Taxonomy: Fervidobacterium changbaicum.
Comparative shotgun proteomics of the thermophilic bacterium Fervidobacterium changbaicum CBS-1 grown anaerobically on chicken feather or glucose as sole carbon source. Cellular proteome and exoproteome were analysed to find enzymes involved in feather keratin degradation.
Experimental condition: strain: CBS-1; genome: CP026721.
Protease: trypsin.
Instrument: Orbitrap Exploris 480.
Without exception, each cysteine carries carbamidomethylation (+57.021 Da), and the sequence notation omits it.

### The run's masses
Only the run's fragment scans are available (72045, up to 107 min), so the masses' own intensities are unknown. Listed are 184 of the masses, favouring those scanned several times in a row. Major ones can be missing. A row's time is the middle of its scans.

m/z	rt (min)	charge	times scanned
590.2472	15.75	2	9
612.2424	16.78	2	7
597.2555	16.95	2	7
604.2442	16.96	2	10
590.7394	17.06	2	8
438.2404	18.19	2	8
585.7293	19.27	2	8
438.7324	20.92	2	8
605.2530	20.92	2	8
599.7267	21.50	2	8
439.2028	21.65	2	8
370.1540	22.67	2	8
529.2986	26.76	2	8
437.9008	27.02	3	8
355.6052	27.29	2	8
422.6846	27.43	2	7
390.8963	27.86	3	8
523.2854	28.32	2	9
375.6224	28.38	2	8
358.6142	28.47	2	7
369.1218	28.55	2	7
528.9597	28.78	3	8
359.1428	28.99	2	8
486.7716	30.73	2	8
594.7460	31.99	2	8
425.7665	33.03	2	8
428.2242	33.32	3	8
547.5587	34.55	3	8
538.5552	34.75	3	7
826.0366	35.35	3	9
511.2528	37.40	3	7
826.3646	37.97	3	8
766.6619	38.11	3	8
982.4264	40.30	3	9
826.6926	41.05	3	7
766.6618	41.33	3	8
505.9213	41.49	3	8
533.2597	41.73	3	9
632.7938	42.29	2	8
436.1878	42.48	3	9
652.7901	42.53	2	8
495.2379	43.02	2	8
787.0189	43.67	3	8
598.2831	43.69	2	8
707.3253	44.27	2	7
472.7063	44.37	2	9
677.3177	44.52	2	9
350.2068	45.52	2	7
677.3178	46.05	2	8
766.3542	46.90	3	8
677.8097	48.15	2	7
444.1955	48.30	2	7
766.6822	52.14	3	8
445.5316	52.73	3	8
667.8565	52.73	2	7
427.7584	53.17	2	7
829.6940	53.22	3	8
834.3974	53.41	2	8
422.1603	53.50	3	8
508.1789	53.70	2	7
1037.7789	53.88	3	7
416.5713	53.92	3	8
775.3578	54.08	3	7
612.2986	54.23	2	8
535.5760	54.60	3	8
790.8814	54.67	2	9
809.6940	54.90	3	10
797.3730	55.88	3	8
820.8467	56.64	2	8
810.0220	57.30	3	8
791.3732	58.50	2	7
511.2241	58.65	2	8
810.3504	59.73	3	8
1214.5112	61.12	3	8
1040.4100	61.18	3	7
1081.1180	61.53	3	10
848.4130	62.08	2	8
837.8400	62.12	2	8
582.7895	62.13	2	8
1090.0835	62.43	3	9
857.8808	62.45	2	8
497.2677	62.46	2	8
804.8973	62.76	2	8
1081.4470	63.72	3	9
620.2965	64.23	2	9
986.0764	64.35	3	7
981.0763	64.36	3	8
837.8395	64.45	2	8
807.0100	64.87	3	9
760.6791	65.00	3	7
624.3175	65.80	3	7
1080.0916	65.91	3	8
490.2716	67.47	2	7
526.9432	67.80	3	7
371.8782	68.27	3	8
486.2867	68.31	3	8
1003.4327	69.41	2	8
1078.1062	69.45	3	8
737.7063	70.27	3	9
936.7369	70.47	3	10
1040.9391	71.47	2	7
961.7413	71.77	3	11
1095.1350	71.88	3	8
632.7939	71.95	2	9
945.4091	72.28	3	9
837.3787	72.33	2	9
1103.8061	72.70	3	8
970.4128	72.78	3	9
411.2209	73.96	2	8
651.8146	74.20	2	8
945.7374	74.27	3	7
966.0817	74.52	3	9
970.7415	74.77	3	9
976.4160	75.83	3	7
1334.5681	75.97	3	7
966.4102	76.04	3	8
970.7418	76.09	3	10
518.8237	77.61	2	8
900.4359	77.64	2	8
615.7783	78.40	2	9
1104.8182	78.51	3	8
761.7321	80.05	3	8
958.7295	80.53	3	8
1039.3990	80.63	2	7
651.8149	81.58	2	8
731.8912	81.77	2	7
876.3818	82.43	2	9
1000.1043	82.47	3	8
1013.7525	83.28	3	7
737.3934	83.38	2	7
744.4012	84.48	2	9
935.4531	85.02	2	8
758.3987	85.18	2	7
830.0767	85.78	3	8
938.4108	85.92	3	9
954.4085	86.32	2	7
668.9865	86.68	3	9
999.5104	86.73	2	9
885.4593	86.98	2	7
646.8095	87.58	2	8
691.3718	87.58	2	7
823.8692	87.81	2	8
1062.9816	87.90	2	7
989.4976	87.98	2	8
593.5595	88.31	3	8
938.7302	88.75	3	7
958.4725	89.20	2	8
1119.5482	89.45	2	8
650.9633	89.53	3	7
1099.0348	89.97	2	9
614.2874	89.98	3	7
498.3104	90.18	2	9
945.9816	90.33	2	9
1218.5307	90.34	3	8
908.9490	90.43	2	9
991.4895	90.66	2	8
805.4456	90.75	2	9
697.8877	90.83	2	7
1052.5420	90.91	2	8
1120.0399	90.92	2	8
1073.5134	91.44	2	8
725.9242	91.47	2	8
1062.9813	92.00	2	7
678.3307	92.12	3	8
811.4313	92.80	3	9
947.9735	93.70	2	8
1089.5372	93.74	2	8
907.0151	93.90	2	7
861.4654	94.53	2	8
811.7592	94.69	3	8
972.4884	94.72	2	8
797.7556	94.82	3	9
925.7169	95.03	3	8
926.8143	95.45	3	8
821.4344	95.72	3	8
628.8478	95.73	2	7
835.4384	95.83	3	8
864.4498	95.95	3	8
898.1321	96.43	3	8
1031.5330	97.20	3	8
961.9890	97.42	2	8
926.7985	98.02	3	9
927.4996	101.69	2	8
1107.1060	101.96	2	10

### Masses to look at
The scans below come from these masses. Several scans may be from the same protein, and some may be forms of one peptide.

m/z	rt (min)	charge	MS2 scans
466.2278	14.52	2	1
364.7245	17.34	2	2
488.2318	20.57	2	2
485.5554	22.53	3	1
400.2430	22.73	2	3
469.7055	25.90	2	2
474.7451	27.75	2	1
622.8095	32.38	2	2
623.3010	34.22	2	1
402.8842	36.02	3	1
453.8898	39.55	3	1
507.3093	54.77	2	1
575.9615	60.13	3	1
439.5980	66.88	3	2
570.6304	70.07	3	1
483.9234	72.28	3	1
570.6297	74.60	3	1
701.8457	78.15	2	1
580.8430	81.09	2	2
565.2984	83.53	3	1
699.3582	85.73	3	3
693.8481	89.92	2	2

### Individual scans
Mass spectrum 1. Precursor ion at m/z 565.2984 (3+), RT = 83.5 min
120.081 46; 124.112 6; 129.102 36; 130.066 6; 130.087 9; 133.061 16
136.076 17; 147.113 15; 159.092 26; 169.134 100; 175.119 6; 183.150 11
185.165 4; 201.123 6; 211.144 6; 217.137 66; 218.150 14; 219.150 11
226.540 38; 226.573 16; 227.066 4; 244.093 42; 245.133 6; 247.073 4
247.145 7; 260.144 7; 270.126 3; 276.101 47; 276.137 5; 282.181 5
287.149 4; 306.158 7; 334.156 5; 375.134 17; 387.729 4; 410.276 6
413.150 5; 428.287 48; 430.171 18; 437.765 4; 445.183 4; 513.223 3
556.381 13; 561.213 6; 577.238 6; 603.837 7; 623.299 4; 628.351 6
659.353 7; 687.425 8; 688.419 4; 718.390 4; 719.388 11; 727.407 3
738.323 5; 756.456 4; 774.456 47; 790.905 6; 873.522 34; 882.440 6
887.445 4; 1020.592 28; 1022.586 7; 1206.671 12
Likeliest peptide: LMDQWFVSMKPLAK [confident, 99%]
Ion assignments: 147.113 -> y(1), 218.150 -> y(2), 428.287 -> y(4), 556.381 -> y(5), 687.425 -> y(6), 774.456 -> y(7), 387.729 -> y(7)^2, 873.522 -> y(8), 1020.592 -> y(9), 1206.671 -> y(10), 603.837 -> y(10)^2, 790.905 -> y(13)^2, 245.133 -> b(2), 129.102 -> y(1)-H2O, 130.087 -> y(1)-NH3, 201.123 -> y(2)-NH3, 410.276 -> y(4)-H2O, 659.353 -> y(11)-NH3^2, 217.137 -> a(2), 183.150 -> int. PL-CO, 211.144 -> int. PL, 219.150 -> int. FV-CO, 244.093 -> int. DQ, 247.073 -> int. MD, 247.145 -> int. FV, 260.144 -> int. MK, 282.181 -> int. PLA, 306.158 -> int. WF-CO, 334.156 -> int. WF, 375.134 -> int. MDQ, 430.171 -> int. DQW, 561.213 -> int. MDQW, 577.238 -> int. DQWF, 120.081 -> imm(F), 159.092 -> imm(W)

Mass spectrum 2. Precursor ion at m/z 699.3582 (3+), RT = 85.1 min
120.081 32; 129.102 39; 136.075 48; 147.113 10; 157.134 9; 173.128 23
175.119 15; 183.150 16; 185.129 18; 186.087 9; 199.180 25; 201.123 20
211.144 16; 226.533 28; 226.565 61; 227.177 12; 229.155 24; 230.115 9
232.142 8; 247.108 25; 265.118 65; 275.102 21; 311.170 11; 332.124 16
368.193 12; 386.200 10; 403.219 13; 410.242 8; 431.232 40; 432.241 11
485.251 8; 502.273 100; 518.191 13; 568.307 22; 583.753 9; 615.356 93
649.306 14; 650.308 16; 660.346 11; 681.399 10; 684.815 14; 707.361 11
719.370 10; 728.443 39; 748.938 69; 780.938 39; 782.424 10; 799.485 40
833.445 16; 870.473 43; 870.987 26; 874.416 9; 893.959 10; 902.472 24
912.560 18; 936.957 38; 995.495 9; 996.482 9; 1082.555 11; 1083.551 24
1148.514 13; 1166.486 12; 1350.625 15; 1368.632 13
Likeliest peptide: EYGADPM[+15.9949]RFTLAILAAQGR [confident, 99%]
Ion assignments: 175.119 -> y(1), 232.142 -> y(2), 431.232 -> y(4), 502.273 -> y(5), 615.356 -> y(6), 728.443 -> y(7), 799.485 -> y(8), 912.560 -> y(9), 780.938 -> y(14)^2, 902.472 -> y(17)^2, 649.306 -> b(11)^2, 1368.632 -> b(12), 684.815 -> b(12)^2, 485.251 -> y(5)-NH3, 748.938 -> y(14)-CH4SO^2, 893.959 -> y(17)-NH3^2, 275.102 -> b(2)-H2O, 332.124 -> b(3)-H2O, 518.191 -> b(5)-H2O, 1166.486 -> b(10)-H2O, 583.753 -> b(10)-H2O^2, 1350.625 -> b(12)-H2O, 265.118 -> a(2), 157.134 -> int. LA-CO, 185.129 -> int. LA, 186.087 -> int. QG, 199.180 -> int. IL-CO, 227.177 -> int. IL, 120.081 -> imm(F), 136.075 -> imm(Y)

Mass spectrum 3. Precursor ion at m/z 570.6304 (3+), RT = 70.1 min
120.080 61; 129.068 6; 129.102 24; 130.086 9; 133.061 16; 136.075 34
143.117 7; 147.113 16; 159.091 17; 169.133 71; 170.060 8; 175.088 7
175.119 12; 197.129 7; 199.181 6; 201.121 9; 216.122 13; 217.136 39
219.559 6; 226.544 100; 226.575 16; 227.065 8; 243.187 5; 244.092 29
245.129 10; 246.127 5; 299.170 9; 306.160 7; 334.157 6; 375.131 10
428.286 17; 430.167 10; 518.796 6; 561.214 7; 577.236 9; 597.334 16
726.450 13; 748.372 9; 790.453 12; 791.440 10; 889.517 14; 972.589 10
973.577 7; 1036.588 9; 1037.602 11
Relative to scan 1, the neutral mass is about 16.00 Da heavier. Shared peaks include that scan's b(2), y(1) and y(4). Moved by the same mass: scan 1's y(7) to 790.453, y(8) to 889.517, y(9) to 1036.588.
Likeliest peptide: LMDQWFVSM[+15.9949]KPLAK [probable, 90%]
Ion assignments: 147.113 -> y(1), 428.286 -> y(4), 790.453 -> y(7), 889.517 -> y(8), 1036.588 -> y(9), 518.796 -> y(9)^2, 245.129 -> b(2), 129.102 -> y(1)-H2O, 130.086 -> y(1)-NH3, 201.121 -> y(2)-NH3, 726.450 -> y(7)-CH4SO, 972.589 -> y(9)-CH4SO, 217.136 -> a(2), 375.131 -> int. MDQ, 561.214 -> int. MDQW, 577.236 -> int. DQWF, 120.080 -> imm(F), 159.091 -> imm(W)

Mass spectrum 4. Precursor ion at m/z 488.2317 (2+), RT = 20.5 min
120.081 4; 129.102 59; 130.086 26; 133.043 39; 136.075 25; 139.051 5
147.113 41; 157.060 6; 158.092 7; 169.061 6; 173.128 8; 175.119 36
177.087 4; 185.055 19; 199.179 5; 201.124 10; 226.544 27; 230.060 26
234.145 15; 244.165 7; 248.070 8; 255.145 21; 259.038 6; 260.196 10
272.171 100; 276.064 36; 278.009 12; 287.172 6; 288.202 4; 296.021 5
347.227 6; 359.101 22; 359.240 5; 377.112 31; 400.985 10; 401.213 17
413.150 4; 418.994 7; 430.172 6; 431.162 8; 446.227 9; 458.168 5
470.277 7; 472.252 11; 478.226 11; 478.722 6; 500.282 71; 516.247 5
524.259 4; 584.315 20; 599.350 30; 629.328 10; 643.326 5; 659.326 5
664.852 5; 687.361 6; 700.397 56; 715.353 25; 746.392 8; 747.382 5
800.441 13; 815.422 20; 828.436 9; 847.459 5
Likeliest peptide: CDTVVEPR [confident, 99%]
Ion assignments: 175.119 -> y(1), 272.171 -> y(2), 401.213 -> y(3), 500.282 -> y(4), 599.350 -> y(5), 700.397 -> y(6), 815.422 -> y(7), 276.064 -> b(2), 377.112 -> b(3), 158.092 -> y(1)-NH3, 255.145 -> y(2)-NH3, 359.101 -> b(3)-H2O, 458.168 -> b(4)-H2O, 133.043 -> a(1), 248.070 -> a(2), 173.128 -> int. TV-CO, 201.124 -> int. TV

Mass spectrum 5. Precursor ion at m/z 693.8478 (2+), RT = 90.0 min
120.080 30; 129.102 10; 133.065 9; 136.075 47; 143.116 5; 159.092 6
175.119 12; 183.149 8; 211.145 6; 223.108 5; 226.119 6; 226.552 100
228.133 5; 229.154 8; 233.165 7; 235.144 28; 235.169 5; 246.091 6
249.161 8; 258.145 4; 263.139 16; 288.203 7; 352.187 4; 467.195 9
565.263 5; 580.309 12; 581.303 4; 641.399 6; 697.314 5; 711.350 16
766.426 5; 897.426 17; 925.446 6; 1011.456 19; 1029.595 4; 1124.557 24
Likeliest peptide: VYLNWMYEIR [confident, 99%]
Ion assignments: 175.119 -> y(1), 288.203 -> y(2), 580.309 -> y(4), 711.350 -> y(5), 897.426 -> y(6), 1124.557 -> y(8), 263.139 -> b(2), 235.144 -> a(2), 228.133 -> int. LN, 136.075 -> imm(Y), 159.092 -> imm(W)

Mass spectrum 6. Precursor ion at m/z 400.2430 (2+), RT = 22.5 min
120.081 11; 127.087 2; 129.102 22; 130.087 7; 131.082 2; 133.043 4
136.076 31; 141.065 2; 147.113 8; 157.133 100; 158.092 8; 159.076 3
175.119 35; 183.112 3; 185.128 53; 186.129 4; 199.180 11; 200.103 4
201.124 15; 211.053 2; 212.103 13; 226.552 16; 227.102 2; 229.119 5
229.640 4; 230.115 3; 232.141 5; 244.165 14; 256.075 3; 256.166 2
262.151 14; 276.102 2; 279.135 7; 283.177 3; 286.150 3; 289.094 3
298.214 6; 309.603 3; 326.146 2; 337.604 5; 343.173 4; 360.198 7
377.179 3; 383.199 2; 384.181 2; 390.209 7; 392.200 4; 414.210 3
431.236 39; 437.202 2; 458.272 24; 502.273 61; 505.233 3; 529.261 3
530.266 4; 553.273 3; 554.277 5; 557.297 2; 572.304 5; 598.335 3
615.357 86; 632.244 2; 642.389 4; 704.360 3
Against scan 2, the neutral mass is about 1296.58 Da lighter. Recurring here: that scan's y(1), y(2), y(4), y(5) and y(6).
Likeliest peptide: AILAAQGR [confident, 99%]
Ion assignments: 175.119 -> y(1), 232.141 -> y(2), 360.198 -> y(3), 431.236 -> y(4), 502.273 -> y(5), 615.357 -> y(6), 185.128 -> b(2), 298.214 -> b(3), 158.092 -> y(1)-NH3, 343.173 -> y(3)-NH3, 414.210 -> y(4)-NH3, 598.335 -> y(6)-NH3, 157.133 -> a(2), 200.103 -> int. AQ, 256.166 -> int. LAA, 186.129 -> b(2) 13C

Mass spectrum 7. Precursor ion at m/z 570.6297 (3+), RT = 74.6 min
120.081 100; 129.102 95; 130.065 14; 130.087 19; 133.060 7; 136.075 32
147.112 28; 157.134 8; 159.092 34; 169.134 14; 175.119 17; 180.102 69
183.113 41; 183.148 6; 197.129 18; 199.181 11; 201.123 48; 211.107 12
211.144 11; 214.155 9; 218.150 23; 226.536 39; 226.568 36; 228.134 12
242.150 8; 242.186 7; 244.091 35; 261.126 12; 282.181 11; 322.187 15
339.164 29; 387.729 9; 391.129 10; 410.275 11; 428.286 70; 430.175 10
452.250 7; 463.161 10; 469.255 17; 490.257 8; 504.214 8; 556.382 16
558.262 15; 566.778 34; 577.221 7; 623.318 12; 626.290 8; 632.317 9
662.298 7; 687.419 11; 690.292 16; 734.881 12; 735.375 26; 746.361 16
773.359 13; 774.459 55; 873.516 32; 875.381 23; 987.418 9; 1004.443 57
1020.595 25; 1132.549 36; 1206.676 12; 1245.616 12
Compared with scan 1, this peptide measures about 15.99 Da heavier. Shared peaks include that scan's y(4), y(5), y(6), y(7), y(7)^2, y(8), y(9) and y(10). Shifted by that mass: that scan's b(2) to 261.126.
Likeliest peptide: LM[+15.9949]DQWFVSMKPLAK [confident, 99%]
Ion assignments: 147.112 -> y(1), 218.150 -> y(2), 428.286 -> y(4), 556.382 -> y(5), 687.419 -> y(6), 774.459 -> y(7), 387.729 -> y(7)^2, 873.516 -> y(8), 1020.595 -> y(9), 1206.676 -> y(10), 261.126 -> b(2), 504.214 -> b(4), 690.292 -> b(5), 129.102 -> y(1)-H2O, 130.087 -> y(1)-NH3, 201.123 -> y(2)-NH3, 410.275 -> y(4)-H2O, 197.129 -> b(2)-CH4SO, 626.290 -> b(5)-CH4SO, 773.359 -> b(6)-CH4SO, 662.298 -> a(5), 282.181 -> int. PLA, 391.129 -> int. M[+15.9949]DQ, 430.175 -> int. DQW, 120.081 -> imm(F), 159.092 -> imm(W)

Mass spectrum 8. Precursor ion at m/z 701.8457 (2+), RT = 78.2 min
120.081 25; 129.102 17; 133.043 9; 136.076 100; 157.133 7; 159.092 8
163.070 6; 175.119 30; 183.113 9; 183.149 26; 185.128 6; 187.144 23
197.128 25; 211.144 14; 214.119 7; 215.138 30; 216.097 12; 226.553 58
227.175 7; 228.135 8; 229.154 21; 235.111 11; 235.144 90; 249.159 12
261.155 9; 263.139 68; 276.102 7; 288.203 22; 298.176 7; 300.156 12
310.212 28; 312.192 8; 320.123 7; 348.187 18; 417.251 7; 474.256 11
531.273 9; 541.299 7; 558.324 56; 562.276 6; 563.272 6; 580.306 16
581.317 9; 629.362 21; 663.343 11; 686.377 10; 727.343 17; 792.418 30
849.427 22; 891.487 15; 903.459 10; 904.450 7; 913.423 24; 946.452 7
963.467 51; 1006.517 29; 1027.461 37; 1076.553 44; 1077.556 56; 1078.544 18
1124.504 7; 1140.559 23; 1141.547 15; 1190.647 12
Relative to scan 5, the neutral mass is about 16.00 Da heavier. Shared peaks include that scan's b(2), y(1), y(2) and y(4). Moved by the same mass: scan 5's y(5) to 727.343, y(6) to 913.423, y(8) to 1140.559.
Likeliest peptide: VYLNWM[+15.9949]YEIR [confident, 99%]
Ion assignments: 175.119 -> y(1), 288.203 -> y(2), 580.306 -> y(4), 727.343 -> y(5), 913.423 -> y(6), 1027.461 -> y(7), 1140.559 -> y(8), 263.139 -> b(2), 663.343 -> y(5)-CH4SO, 849.427 -> y(6)-CH4SO, 963.467 -> y(7)-CH4SO, 1076.553 -> y(8)-CH4SO, 235.144 -> a(2), 136.076 -> imm(Y), 159.092 -> imm(W), 1077.556 -> y(8)-CH4SO 13C

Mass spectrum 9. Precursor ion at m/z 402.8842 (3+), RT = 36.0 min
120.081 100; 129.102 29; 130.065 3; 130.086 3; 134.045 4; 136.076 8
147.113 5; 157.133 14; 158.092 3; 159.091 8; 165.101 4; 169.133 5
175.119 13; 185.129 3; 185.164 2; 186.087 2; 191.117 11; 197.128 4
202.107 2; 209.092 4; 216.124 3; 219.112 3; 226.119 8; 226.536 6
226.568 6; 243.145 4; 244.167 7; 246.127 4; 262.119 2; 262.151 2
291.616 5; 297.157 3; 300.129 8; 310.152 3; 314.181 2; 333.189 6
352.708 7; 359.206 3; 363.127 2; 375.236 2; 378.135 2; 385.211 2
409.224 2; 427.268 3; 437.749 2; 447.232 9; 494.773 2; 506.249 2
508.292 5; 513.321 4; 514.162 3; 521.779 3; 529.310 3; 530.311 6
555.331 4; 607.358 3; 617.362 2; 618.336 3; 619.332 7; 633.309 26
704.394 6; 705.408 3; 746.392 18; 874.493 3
Likeliest peptide: FANKIWNASR [confident, 99%]
Ion assignments: 175.119 -> y(1), 262.151 -> y(2), 333.189 -> y(3), 447.232 -> y(4), 633.309 -> y(5), 746.392 -> y(6), 874.493 -> y(7), 437.749 -> y(7)^2, 494.773 -> y(8)^2, 219.112 -> b(2), 158.092 -> y(1)-NH3, 521.779 -> y(9)-NH3^2, 191.117 -> a(2), 186.087 -> int. AN, 243.145 -> int. NK, 314.181 -> int. ANK, 427.268 -> int. ANKI, 120.081 -> imm(F), 159.091 -> imm(W)

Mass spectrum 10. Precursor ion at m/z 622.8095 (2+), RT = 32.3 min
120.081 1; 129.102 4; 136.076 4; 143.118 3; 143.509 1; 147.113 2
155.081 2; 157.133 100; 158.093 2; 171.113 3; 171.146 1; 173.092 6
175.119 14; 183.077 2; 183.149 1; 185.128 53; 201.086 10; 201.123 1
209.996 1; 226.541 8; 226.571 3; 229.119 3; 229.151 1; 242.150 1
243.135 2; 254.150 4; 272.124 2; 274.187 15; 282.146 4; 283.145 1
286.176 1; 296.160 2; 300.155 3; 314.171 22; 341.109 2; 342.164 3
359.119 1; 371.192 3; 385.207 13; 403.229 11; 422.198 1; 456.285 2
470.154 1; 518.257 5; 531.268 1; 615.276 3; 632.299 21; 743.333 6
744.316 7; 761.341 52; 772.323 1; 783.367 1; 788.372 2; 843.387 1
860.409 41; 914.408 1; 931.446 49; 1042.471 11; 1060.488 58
Likeliest peptide: AIEAVENDEVR [confident, 99%]
Ion assignments: 175.119 -> y(1), 274.187 -> y(2), 403.229 -> y(3), 518.257 -> y(4), 632.299 -> y(5), 761.341 -> y(6), 860.409 -> y(7), 931.446 -> y(8), 1060.488 -> y(9), 185.128 -> b(2), 314.171 -> b(3), 385.207 -> b(4), 158.093 -> y(1)-NH3, 615.276 -> y(5)-NH3, 743.333 -> y(6)-H2O, 744.316 -> y(6)-NH3, 843.387 -> y(7)-NH3, 422.198 -> y(7)-NH3^2, 1042.471 -> y(9)-H2O, 296.160 -> b(3)-H2O, 157.133 -> a(2), 286.176 -> a(3), 143.118 -> int. AV-CO, 171.113 -> int. AV, 173.092 -> int. EA-CO, 183.077 -> int. EA-H2O, 201.086 -> int. EA, 201.123 -> int. VE-CO, 229.119 -> int. VE, 243.135 -> int. IE, 282.146 -> int. EAV-H2O, 300.155 -> int. EAV, 341.109 -> int. END-H2O, 359.119 -> int. END

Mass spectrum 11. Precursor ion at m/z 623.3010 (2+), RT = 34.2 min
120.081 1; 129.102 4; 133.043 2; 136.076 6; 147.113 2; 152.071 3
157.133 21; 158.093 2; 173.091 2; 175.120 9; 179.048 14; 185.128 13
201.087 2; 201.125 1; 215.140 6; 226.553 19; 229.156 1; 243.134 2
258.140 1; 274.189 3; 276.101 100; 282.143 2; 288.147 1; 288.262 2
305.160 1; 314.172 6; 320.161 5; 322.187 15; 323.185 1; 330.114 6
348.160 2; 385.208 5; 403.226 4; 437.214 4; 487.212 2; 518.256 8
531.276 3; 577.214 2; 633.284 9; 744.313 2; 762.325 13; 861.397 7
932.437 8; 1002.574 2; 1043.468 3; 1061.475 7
Relative to scan 10, the neutral mass is about 0.98 Da heavier. Shared peaks include scan 10's b(2), b(3), b(4), y(1), y(2), y(3) and y(4). Moved by the same mass: scan 10's y(5) to 633.284, y(6) to 762.325, y(7) to 861.397, y(8) to 932.437, y(9) to 1061.475.
Likeliest peptide: AIEAVEN[+0.9840]DEVR [confident, 99%]
Ion assignments: 175.120 -> y(1), 274.189 -> y(2), 403.226 -> y(3), 518.256 -> y(4), 633.284 -> y(5), 762.325 -> y(6), 861.397 -> y(7), 932.437 -> y(8), 1061.475 -> y(9), 185.128 -> b(2), 314.172 -> b(3), 385.208 -> b(4), 158.093 -> y(1)-NH3, 744.313 -> y(6)-H2O, 1043.468 -> y(9)-H2O, 157.133 -> a(2)

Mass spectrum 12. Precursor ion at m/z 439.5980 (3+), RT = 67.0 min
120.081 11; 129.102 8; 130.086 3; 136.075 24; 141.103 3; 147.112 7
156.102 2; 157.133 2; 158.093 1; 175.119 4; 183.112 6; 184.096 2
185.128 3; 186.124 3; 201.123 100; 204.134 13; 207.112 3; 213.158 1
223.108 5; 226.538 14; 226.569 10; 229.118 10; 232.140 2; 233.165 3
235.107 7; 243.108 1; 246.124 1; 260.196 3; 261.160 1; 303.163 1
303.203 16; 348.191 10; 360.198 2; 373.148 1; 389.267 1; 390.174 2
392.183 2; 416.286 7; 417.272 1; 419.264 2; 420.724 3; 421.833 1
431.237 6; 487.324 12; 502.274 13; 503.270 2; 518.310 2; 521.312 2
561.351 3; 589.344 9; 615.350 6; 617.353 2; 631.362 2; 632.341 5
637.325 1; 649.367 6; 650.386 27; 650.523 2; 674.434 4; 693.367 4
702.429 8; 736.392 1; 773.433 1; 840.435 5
Compared with scan 6, the neutral mass is about 517.30 Da heavier. Shared peaks include scan 6's y(1), y(2), y(3), y(4), y(5) and y(6). Moved by the same mass: that scan's b(2) to 702.429 (b(6) here).
Likeliest peptide: RFTLAILAAQGR [probable, 90%]
Ion assignments: 175.119 -> y(1), 232.140 -> y(2), 360.198 -> y(3), 431.237 -> y(4), 502.274 -> y(5), 615.350 -> y(6), 518.310 -> b(4), 589.344 -> b(5), 702.429 -> b(6), 158.093 -> y(1)-NH3, 561.351 -> a(5), 674.434 -> a(6), 120.081 -> imm(F)

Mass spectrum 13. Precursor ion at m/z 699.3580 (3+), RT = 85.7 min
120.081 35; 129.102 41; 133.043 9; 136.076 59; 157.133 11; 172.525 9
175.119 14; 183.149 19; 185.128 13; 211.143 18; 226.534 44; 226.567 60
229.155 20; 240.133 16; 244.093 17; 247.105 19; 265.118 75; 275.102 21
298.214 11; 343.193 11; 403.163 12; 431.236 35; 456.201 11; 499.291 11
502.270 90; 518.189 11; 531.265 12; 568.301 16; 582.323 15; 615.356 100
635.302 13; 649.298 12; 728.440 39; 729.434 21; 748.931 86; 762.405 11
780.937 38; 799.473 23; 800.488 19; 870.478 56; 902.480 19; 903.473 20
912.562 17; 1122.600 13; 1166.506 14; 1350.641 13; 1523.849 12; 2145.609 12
Same precursor as scan 2. Shared peaks include that scan's y(4), y(5), y(6), y(7), y(8), y(9), y(14)^2 and y(17)^2.
Likeliest peptide: EYGADPM[+15.9949]RFTLAILAAQGR [confident, 99%]
Ion assignments: 175.119 -> y(1), 431.236 -> y(4), 502.270 -> y(5), 615.356 -> y(6), 728.440 -> y(7), 799.473 -> y(8), 912.562 -> y(9), 780.937 -> y(14)^2, 902.480 -> y(17)^2, 649.298 -> b(11)^2, 870.478 -> y(17)-CH4SO^2, 275.102 -> b(2)-H2O, 403.163 -> b(4)-H2O, 518.189 -> b(5)-H2O, 265.118 -> a(2), 157.133 -> int. LA-CO, 185.128 -> int. LA, 244.093 -> int. GAD, 298.214 -> int. LAI, 120.081 -> imm(F), 136.076 -> imm(Y)

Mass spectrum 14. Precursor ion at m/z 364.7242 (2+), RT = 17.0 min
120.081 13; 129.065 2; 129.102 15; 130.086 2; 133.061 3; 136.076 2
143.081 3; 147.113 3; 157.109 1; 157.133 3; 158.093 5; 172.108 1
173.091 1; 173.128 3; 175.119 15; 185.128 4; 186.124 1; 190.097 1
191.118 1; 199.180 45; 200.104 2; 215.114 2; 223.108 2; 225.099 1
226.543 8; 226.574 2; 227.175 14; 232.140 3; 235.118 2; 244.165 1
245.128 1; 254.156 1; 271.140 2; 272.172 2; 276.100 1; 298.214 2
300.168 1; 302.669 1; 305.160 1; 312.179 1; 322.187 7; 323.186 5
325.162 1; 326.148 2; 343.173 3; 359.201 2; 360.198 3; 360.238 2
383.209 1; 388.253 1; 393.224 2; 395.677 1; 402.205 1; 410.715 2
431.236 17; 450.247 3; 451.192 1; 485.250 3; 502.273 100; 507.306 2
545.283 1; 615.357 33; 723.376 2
Against scan 6, the neutral mass is about 71.04 Da lighter. The peaks in common include that scan's y(1), y(2), y(3), y(4), y(5) and y(6). Moved by the same mass: that scan's b(3) to 227.175 (b(2) here).
Likeliest peptide: ILAAQGR [confident, 99%]
Ion assignments: 175.119 -> y(1), 232.140 -> y(2), 360.198 -> y(3), 431.236 -> y(4), 502.273 -> y(5), 615.357 -> y(6), 227.175 -> b(2), 298.214 -> b(3), 157.109 -> y(1)-H2O, 158.093 -> y(1)-NH3, 215.114 -> y(2)-NH3, 343.173 -> y(3)-NH3, 485.250 -> y(5)-NH3, 199.180 -> a(2), 143.081 -> int. AA, 157.133 -> int. LA-CO, 172.108 -> int. AQ-CO, 185.128 -> int. LA, 200.104 -> int. AQ, 271.140 -> int. AAQ

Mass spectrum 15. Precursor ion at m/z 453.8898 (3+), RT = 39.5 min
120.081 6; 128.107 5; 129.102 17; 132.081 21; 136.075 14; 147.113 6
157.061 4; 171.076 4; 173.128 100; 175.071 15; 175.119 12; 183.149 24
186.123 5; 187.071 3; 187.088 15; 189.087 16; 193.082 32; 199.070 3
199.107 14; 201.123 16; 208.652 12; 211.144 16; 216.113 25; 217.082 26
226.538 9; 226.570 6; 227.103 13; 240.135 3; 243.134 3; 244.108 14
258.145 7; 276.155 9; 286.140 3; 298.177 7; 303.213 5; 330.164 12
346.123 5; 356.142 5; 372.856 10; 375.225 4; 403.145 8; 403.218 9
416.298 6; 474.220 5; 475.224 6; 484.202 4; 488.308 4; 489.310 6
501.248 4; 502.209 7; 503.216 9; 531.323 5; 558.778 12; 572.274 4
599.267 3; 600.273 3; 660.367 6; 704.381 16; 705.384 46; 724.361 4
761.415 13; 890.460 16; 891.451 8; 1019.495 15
Likeliest peptide: GWPEETEDLKR [confident, 99%]
Ion assignments: 175.119 -> y(1), 303.213 -> y(2), 416.298 -> y(3), 208.652 -> y(3)^2, 531.323 -> y(4), 660.367 -> y(5), 761.415 -> y(6), 890.460 -> y(7), 1019.495 -> y(8), 558.778 -> y(9)^2, 372.856 -> y(9)^3, 244.108 -> b(2), 501.248 -> y(8)-H2O^2, 216.113 -> a(2)

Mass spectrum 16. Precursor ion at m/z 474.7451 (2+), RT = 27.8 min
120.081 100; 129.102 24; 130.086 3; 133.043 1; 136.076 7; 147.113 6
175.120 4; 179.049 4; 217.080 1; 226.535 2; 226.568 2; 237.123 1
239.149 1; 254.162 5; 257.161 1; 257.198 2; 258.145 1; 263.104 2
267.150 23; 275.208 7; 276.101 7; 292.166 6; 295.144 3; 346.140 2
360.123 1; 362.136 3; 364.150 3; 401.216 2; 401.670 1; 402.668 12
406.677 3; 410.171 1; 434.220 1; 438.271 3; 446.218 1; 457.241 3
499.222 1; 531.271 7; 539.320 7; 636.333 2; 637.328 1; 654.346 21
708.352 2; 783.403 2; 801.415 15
Likeliest peptide: FFDTYKK [confident, 99%]
Ion assignments: 147.113 -> y(1), 275.208 -> y(2), 438.271 -> y(3), 539.320 -> y(4), 654.346 -> y(5), 801.415 -> y(6), 295.144 -> b(2), 410.171 -> b(3), 129.102 -> y(1)-H2O, 130.086 -> y(1)-NH3, 257.198 -> y(2)-H2O, 636.333 -> y(5)-H2O, 783.403 -> y(6)-H2O, 267.150 -> a(2), 217.080 -> int. DT, 263.104 -> int. FD, 292.166 -> int. YK, 346.140 -> int. FDT-H2O, 364.150 -> int. FDT, 120.081 -> imm(F), 136.076 -> imm(Y)

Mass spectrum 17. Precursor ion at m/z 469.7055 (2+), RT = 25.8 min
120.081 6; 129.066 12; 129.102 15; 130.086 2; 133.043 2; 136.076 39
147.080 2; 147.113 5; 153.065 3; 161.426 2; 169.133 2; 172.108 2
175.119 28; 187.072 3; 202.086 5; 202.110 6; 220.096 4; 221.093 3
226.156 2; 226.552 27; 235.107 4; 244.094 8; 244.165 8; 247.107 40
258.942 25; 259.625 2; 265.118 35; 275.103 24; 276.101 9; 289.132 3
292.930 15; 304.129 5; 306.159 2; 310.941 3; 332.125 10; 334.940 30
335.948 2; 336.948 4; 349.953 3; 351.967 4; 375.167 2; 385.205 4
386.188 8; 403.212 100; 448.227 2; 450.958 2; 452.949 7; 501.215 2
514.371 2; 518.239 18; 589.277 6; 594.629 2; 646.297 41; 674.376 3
Likeliest peptide: EYGADPMR [confident, 99%]
Ion assignments: 175.119 -> y(1), 306.159 -> y(2), 403.212 -> y(3), 518.239 -> y(4), 259.625 -> y(4)^2, 589.277 -> y(5), 646.297 -> y(6), 289.132 -> y(2)-NH3, 386.188 -> y(3)-NH3, 501.215 -> y(4)-NH3, 275.103 -> b(2)-H2O, 332.125 -> b(3)-H2O, 265.118 -> a(2), 129.066 -> int. GA, 187.072 -> int. AD, 221.093 -> int. YG, 244.094 -> int. GAD, 136.076 -> imm(Y)

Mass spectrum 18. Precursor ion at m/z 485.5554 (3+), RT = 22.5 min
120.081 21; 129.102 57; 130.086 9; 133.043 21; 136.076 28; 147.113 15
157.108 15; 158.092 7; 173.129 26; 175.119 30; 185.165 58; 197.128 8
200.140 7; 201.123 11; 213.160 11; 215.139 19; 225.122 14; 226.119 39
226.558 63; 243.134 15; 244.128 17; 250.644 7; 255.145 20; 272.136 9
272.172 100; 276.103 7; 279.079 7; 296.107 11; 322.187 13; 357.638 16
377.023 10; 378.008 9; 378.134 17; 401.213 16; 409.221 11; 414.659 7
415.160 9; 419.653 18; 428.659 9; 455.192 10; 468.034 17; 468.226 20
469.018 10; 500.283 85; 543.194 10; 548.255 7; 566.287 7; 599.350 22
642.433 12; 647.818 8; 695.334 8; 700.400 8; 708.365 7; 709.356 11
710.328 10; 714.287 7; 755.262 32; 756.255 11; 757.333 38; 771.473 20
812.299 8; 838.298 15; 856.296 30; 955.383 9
Against scan 4, the neutral mass is about 479.20 Da heavier. Recurring here: scan 4's y(1), y(2), y(3), y(4), y(5) and y(6). Moved by the same mass: that scan's b(2) to 755.262 (b(5) here), b(3) to 856.296 (b(6) here).
Likeliest peptide: CYRCDTVVEPR [confident, 99%]
Ion assignments: 175.119 -> y(1), 272.172 -> y(2), 401.213 -> y(3), 500.283 -> y(4), 250.644 -> y(4)^2, 599.350 -> y(5), 700.400 -> y(6), 566.287 -> y(9)^2, 647.818 -> y(10)^2, 755.262 -> b(5), 378.134 -> b(5)^2, 856.296 -> b(6), 428.659 -> b(6)^2, 955.383 -> b(7), 157.108 -> y(1)-H2O, 158.092 -> y(1)-NH3, 255.145 -> y(2)-NH3, 838.298 -> b(6)-H2O, 419.653 -> b(6)-H2O^2, 133.043 -> a(1), 296.107 -> a(2), 173.129 -> int. TV-CO, 201.123 -> int. TV, 136.076 -> imm(Y)

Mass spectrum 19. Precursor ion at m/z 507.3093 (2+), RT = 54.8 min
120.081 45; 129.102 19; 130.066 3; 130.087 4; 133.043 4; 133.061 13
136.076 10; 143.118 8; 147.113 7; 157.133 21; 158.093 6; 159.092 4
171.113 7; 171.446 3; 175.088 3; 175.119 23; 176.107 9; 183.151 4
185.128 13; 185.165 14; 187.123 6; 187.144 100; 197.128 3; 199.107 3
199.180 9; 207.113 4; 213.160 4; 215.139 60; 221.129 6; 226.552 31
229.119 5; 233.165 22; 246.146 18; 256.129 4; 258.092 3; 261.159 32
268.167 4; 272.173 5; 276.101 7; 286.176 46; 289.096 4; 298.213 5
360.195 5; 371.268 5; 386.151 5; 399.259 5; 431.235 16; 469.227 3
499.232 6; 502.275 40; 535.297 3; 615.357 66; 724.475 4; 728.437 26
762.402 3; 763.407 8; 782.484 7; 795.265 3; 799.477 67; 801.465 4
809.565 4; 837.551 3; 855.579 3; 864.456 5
Relative to scan 6, the neutral mass is about 214.13 Da heavier. Recurring here: that scan's y(1), y(3), y(4), y(5) and y(6). Moved by the same mass: that scan's b(2) to 399.259 (b(4) here).
Likeliest peptide: TLAILAAQGR [confident, 99%]
Ion assignments: 175.119 -> y(1), 360.195 -> y(3), 431.235 -> y(4), 502.275 -> y(5), 615.357 -> y(6), 728.437 -> y(7), 799.477 -> y(8), 215.139 -> b(2), 286.176 -> b(3), 399.259 -> b(4), 782.484 -> b(8), 158.093 -> y(1)-NH3, 197.128 -> b(2)-H2O, 268.167 -> b(3)-H2O, 187.144 -> a(2), 371.268 -> a(4), 157.133 -> int. LA-CO, 185.128 -> int. LA, 298.213 -> int. LAI

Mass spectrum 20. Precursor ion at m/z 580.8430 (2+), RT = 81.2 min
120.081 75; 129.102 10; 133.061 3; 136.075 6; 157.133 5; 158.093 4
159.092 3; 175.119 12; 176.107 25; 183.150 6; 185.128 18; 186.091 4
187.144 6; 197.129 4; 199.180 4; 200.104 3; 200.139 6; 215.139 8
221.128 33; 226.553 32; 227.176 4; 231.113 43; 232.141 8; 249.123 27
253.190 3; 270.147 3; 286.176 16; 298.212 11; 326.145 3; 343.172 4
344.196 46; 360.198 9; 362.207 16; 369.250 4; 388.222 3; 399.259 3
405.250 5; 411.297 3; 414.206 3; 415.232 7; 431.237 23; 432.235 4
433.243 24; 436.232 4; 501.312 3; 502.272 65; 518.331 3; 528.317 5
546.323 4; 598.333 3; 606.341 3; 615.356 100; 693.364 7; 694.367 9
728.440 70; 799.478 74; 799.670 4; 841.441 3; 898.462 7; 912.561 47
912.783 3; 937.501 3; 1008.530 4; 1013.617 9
Compared with scan 19, the neutral mass is about 147.07 Da heavier. Shared peaks include that scan's y(1), y(3), y(4), y(5), y(6), y(7) and y(8). Moved by the same mass: that scan's b(2) to 362.207 (b(3) here), b(3) to 433.243 (b(4) here), b(4) to 546.323 (b(5) here).
Likeliest peptide: FTLAILAAQGR [confident, 99%]
Ion assignments: 175.119 -> y(1), 232.141 -> y(2), 360.198 -> y(3), 431.237 -> y(4), 502.272 -> y(5), 615.356 -> y(6), 728.440 -> y(7), 799.478 -> y(8), 912.561 -> y(9), 1013.617 -> y(10), 249.123 -> b(2), 362.207 -> b(3), 433.243 -> b(4), 546.323 -> b(5), 158.093 -> y(1)-NH3, 343.172 -> y(3)-NH3, 414.206 -> y(4)-NH3, 598.333 -> y(6)-NH3, 231.113 -> b(2)-H2O, 344.196 -> b(3)-H2O, 415.232 -> b(4)-H2O, 528.317 -> b(5)-H2O, 221.128 -> a(2), 405.250 -> a(4), 518.331 -> a(5), 157.133 -> int. LA-CO, 185.128 -> int. LA, 187.144 -> int. TL-CO, 197.129 -> int. TL-H2O, 199.180 -> int. IL-CO, 200.104 -> int. AQ, 215.139 -> int. TL, 227.176 -> int. IL, 286.176 -> int. TLA, 298.212 -> int. LAI, 369.250 -> int. AILA, 399.259 -> int. TLAI, 411.297 -> int. LAIL, 120.081 -> imm(F)

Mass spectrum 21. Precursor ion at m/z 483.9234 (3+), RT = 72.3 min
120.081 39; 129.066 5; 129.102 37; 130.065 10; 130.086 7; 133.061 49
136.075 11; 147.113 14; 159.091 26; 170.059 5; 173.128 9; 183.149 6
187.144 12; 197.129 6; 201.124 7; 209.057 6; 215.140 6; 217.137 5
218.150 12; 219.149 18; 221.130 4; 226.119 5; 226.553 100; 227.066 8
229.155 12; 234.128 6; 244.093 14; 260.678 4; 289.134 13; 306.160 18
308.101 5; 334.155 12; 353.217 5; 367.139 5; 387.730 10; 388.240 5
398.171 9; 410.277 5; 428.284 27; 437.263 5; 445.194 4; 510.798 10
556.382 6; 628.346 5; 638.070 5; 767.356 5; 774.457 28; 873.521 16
Against scan 1, this peptide measures about 244.12 Da lighter. Shared peaks include that scan's y(1), y(2), y(4), y(5), y(7), y(7)^2 and y(8).
Likeliest peptide: DQWFVSMKPLAK [confident, 99%]
Ion assignments: 147.113 -> y(1), 218.150 -> y(2), 428.284 -> y(4), 556.382 -> y(5), 774.457 -> y(7), 387.730 -> y(7)^2, 873.521 -> y(8), 437.263 -> y(8)^2, 510.798 -> y(9)^2, 244.093 -> b(2), 129.102 -> y(1)-H2O, 130.086 -> y(1)-NH3, 201.124 -> y(2)-NH3, 410.277 -> y(4)-H2O, 227.066 -> b(2)-NH3, 120.081 -> imm(F), 159.091 -> imm(W)

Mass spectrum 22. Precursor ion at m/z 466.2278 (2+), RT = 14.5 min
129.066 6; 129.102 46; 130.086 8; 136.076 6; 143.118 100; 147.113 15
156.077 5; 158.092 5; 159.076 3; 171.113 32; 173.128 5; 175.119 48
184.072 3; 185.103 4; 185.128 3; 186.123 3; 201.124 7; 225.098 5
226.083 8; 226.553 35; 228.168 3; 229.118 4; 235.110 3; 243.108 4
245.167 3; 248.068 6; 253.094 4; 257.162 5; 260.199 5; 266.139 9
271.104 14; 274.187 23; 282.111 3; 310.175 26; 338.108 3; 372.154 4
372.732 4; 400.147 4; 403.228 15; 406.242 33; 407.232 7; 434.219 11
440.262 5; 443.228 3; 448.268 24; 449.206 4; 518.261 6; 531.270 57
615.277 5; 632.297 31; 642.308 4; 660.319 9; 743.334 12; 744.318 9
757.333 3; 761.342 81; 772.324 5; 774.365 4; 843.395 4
Relative to scan 10, the neutral mass is about 313.16 Da lighter. The peaks in common include scan 10's y(1), y(2), y(3), y(4), y(5) and y(6).
Likeliest peptide: AVENDEVR [confident, 99%]
Ion assignments: 175.119 -> y(1), 274.187 -> y(2), 403.228 -> y(3), 518.261 -> y(4), 632.297 -> y(5), 761.342 -> y(6), 171.113 -> b(2), 757.333 -> b(7), 158.092 -> y(1)-NH3, 257.162 -> y(2)-NH3, 615.277 -> y(5)-NH3, 743.334 -> y(6)-H2O, 744.318 -> y(6)-NH3, 143.118 -> a(2), 201.124 -> int. VE-CO, 229.118 -> int. VE

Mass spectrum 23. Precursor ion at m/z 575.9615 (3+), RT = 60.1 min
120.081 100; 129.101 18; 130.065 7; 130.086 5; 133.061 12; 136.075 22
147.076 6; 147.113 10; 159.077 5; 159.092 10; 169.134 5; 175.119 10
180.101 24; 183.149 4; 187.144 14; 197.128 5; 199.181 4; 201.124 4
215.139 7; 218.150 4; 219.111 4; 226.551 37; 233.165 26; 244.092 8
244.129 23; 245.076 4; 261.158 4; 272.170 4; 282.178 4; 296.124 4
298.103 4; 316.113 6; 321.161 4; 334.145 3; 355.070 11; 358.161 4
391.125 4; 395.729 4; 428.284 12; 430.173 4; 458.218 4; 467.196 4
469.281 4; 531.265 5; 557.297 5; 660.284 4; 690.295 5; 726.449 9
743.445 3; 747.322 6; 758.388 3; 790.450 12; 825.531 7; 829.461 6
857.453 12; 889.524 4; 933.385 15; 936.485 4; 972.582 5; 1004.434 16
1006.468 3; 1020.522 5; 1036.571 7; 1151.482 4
Compared with scan 3, this peptide measures about 15.99 Da heavier. Shared peaks include scan 3's y(1), y(4), y(7) and y(8).
Likeliest peptide: LM[+15.9949]DQWFVSM[+15.9949]KPLAK [probable, 90%]
Ion assignments: 147.113 -> y(1), 218.150 -> y(2), 428.284 -> y(4), 790.450 -> y(7), 395.729 -> y(7)^2, 889.524 -> y(8), 690.295 -> b(5), 129.101 -> y(1)-H2O, 130.086 -> y(1)-NH3, 201.124 -> y(2)-NH3, 726.449 -> y(7)-CH4SO, 197.128 -> b(2)-CH4SO, 334.145 -> int. VSM[+15.9949], 430.173 -> int. DQW, 120.081 -> imm(F), 159.092 -> imm(W)

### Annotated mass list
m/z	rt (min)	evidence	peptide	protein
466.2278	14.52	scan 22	AVENDEVR	valS
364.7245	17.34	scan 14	ILAAQGR	valS
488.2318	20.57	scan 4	CDTVVEPR	valS
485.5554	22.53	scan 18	CYRCDTVVEPR	valS
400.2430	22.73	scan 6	AILAAQGR	valS
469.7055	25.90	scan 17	EYGADPMR	valS
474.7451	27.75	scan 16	FFDTYKK	valS
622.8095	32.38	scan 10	AIEAVENDEVR	valS
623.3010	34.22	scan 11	AIEAVEN[+0.9840]DEVR	valS
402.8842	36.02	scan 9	FANKIWNASR	valS
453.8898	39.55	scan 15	GWPEETEDLKR	valS
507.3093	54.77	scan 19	TLAILAAQGR	valS
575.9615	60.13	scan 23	LM[+15.9949]DQWFVSM[+15.9949]KPLAK	valS
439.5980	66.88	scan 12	RFTLAILAAQGR	valS
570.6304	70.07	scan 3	LMDQWFVSM[+15.9949]KPLAK	valS
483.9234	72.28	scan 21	DQWFVSMKPLAK	valS
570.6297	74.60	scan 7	LM[+15.9949]DQWFVSMKPLAK	valS
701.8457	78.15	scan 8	VYLNWM[+15.9949]YEIR	valS
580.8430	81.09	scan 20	FTLAILAAQGR	valS
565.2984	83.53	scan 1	LMDQWFVSMKPLAK	valS
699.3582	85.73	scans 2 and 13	EYGADPM[+15.9949]RFTLAILAAQGR	valS
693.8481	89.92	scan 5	VYLNWMYEIR	valS

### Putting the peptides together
- Scans 1, 2, 3, 4, 5, 6, 7, 8, 9, 10, 11, 12, 13, 14, 15, 16, 17, 18, 19, 20, 21, 22 and 23: 17 peptides of Valine--tRNA ligase (valS, A0ABX5QU96). These scans cover residues 342-366, 368-378, 387-396, 461-471, 538-556 and 564-580 of its 867 residues.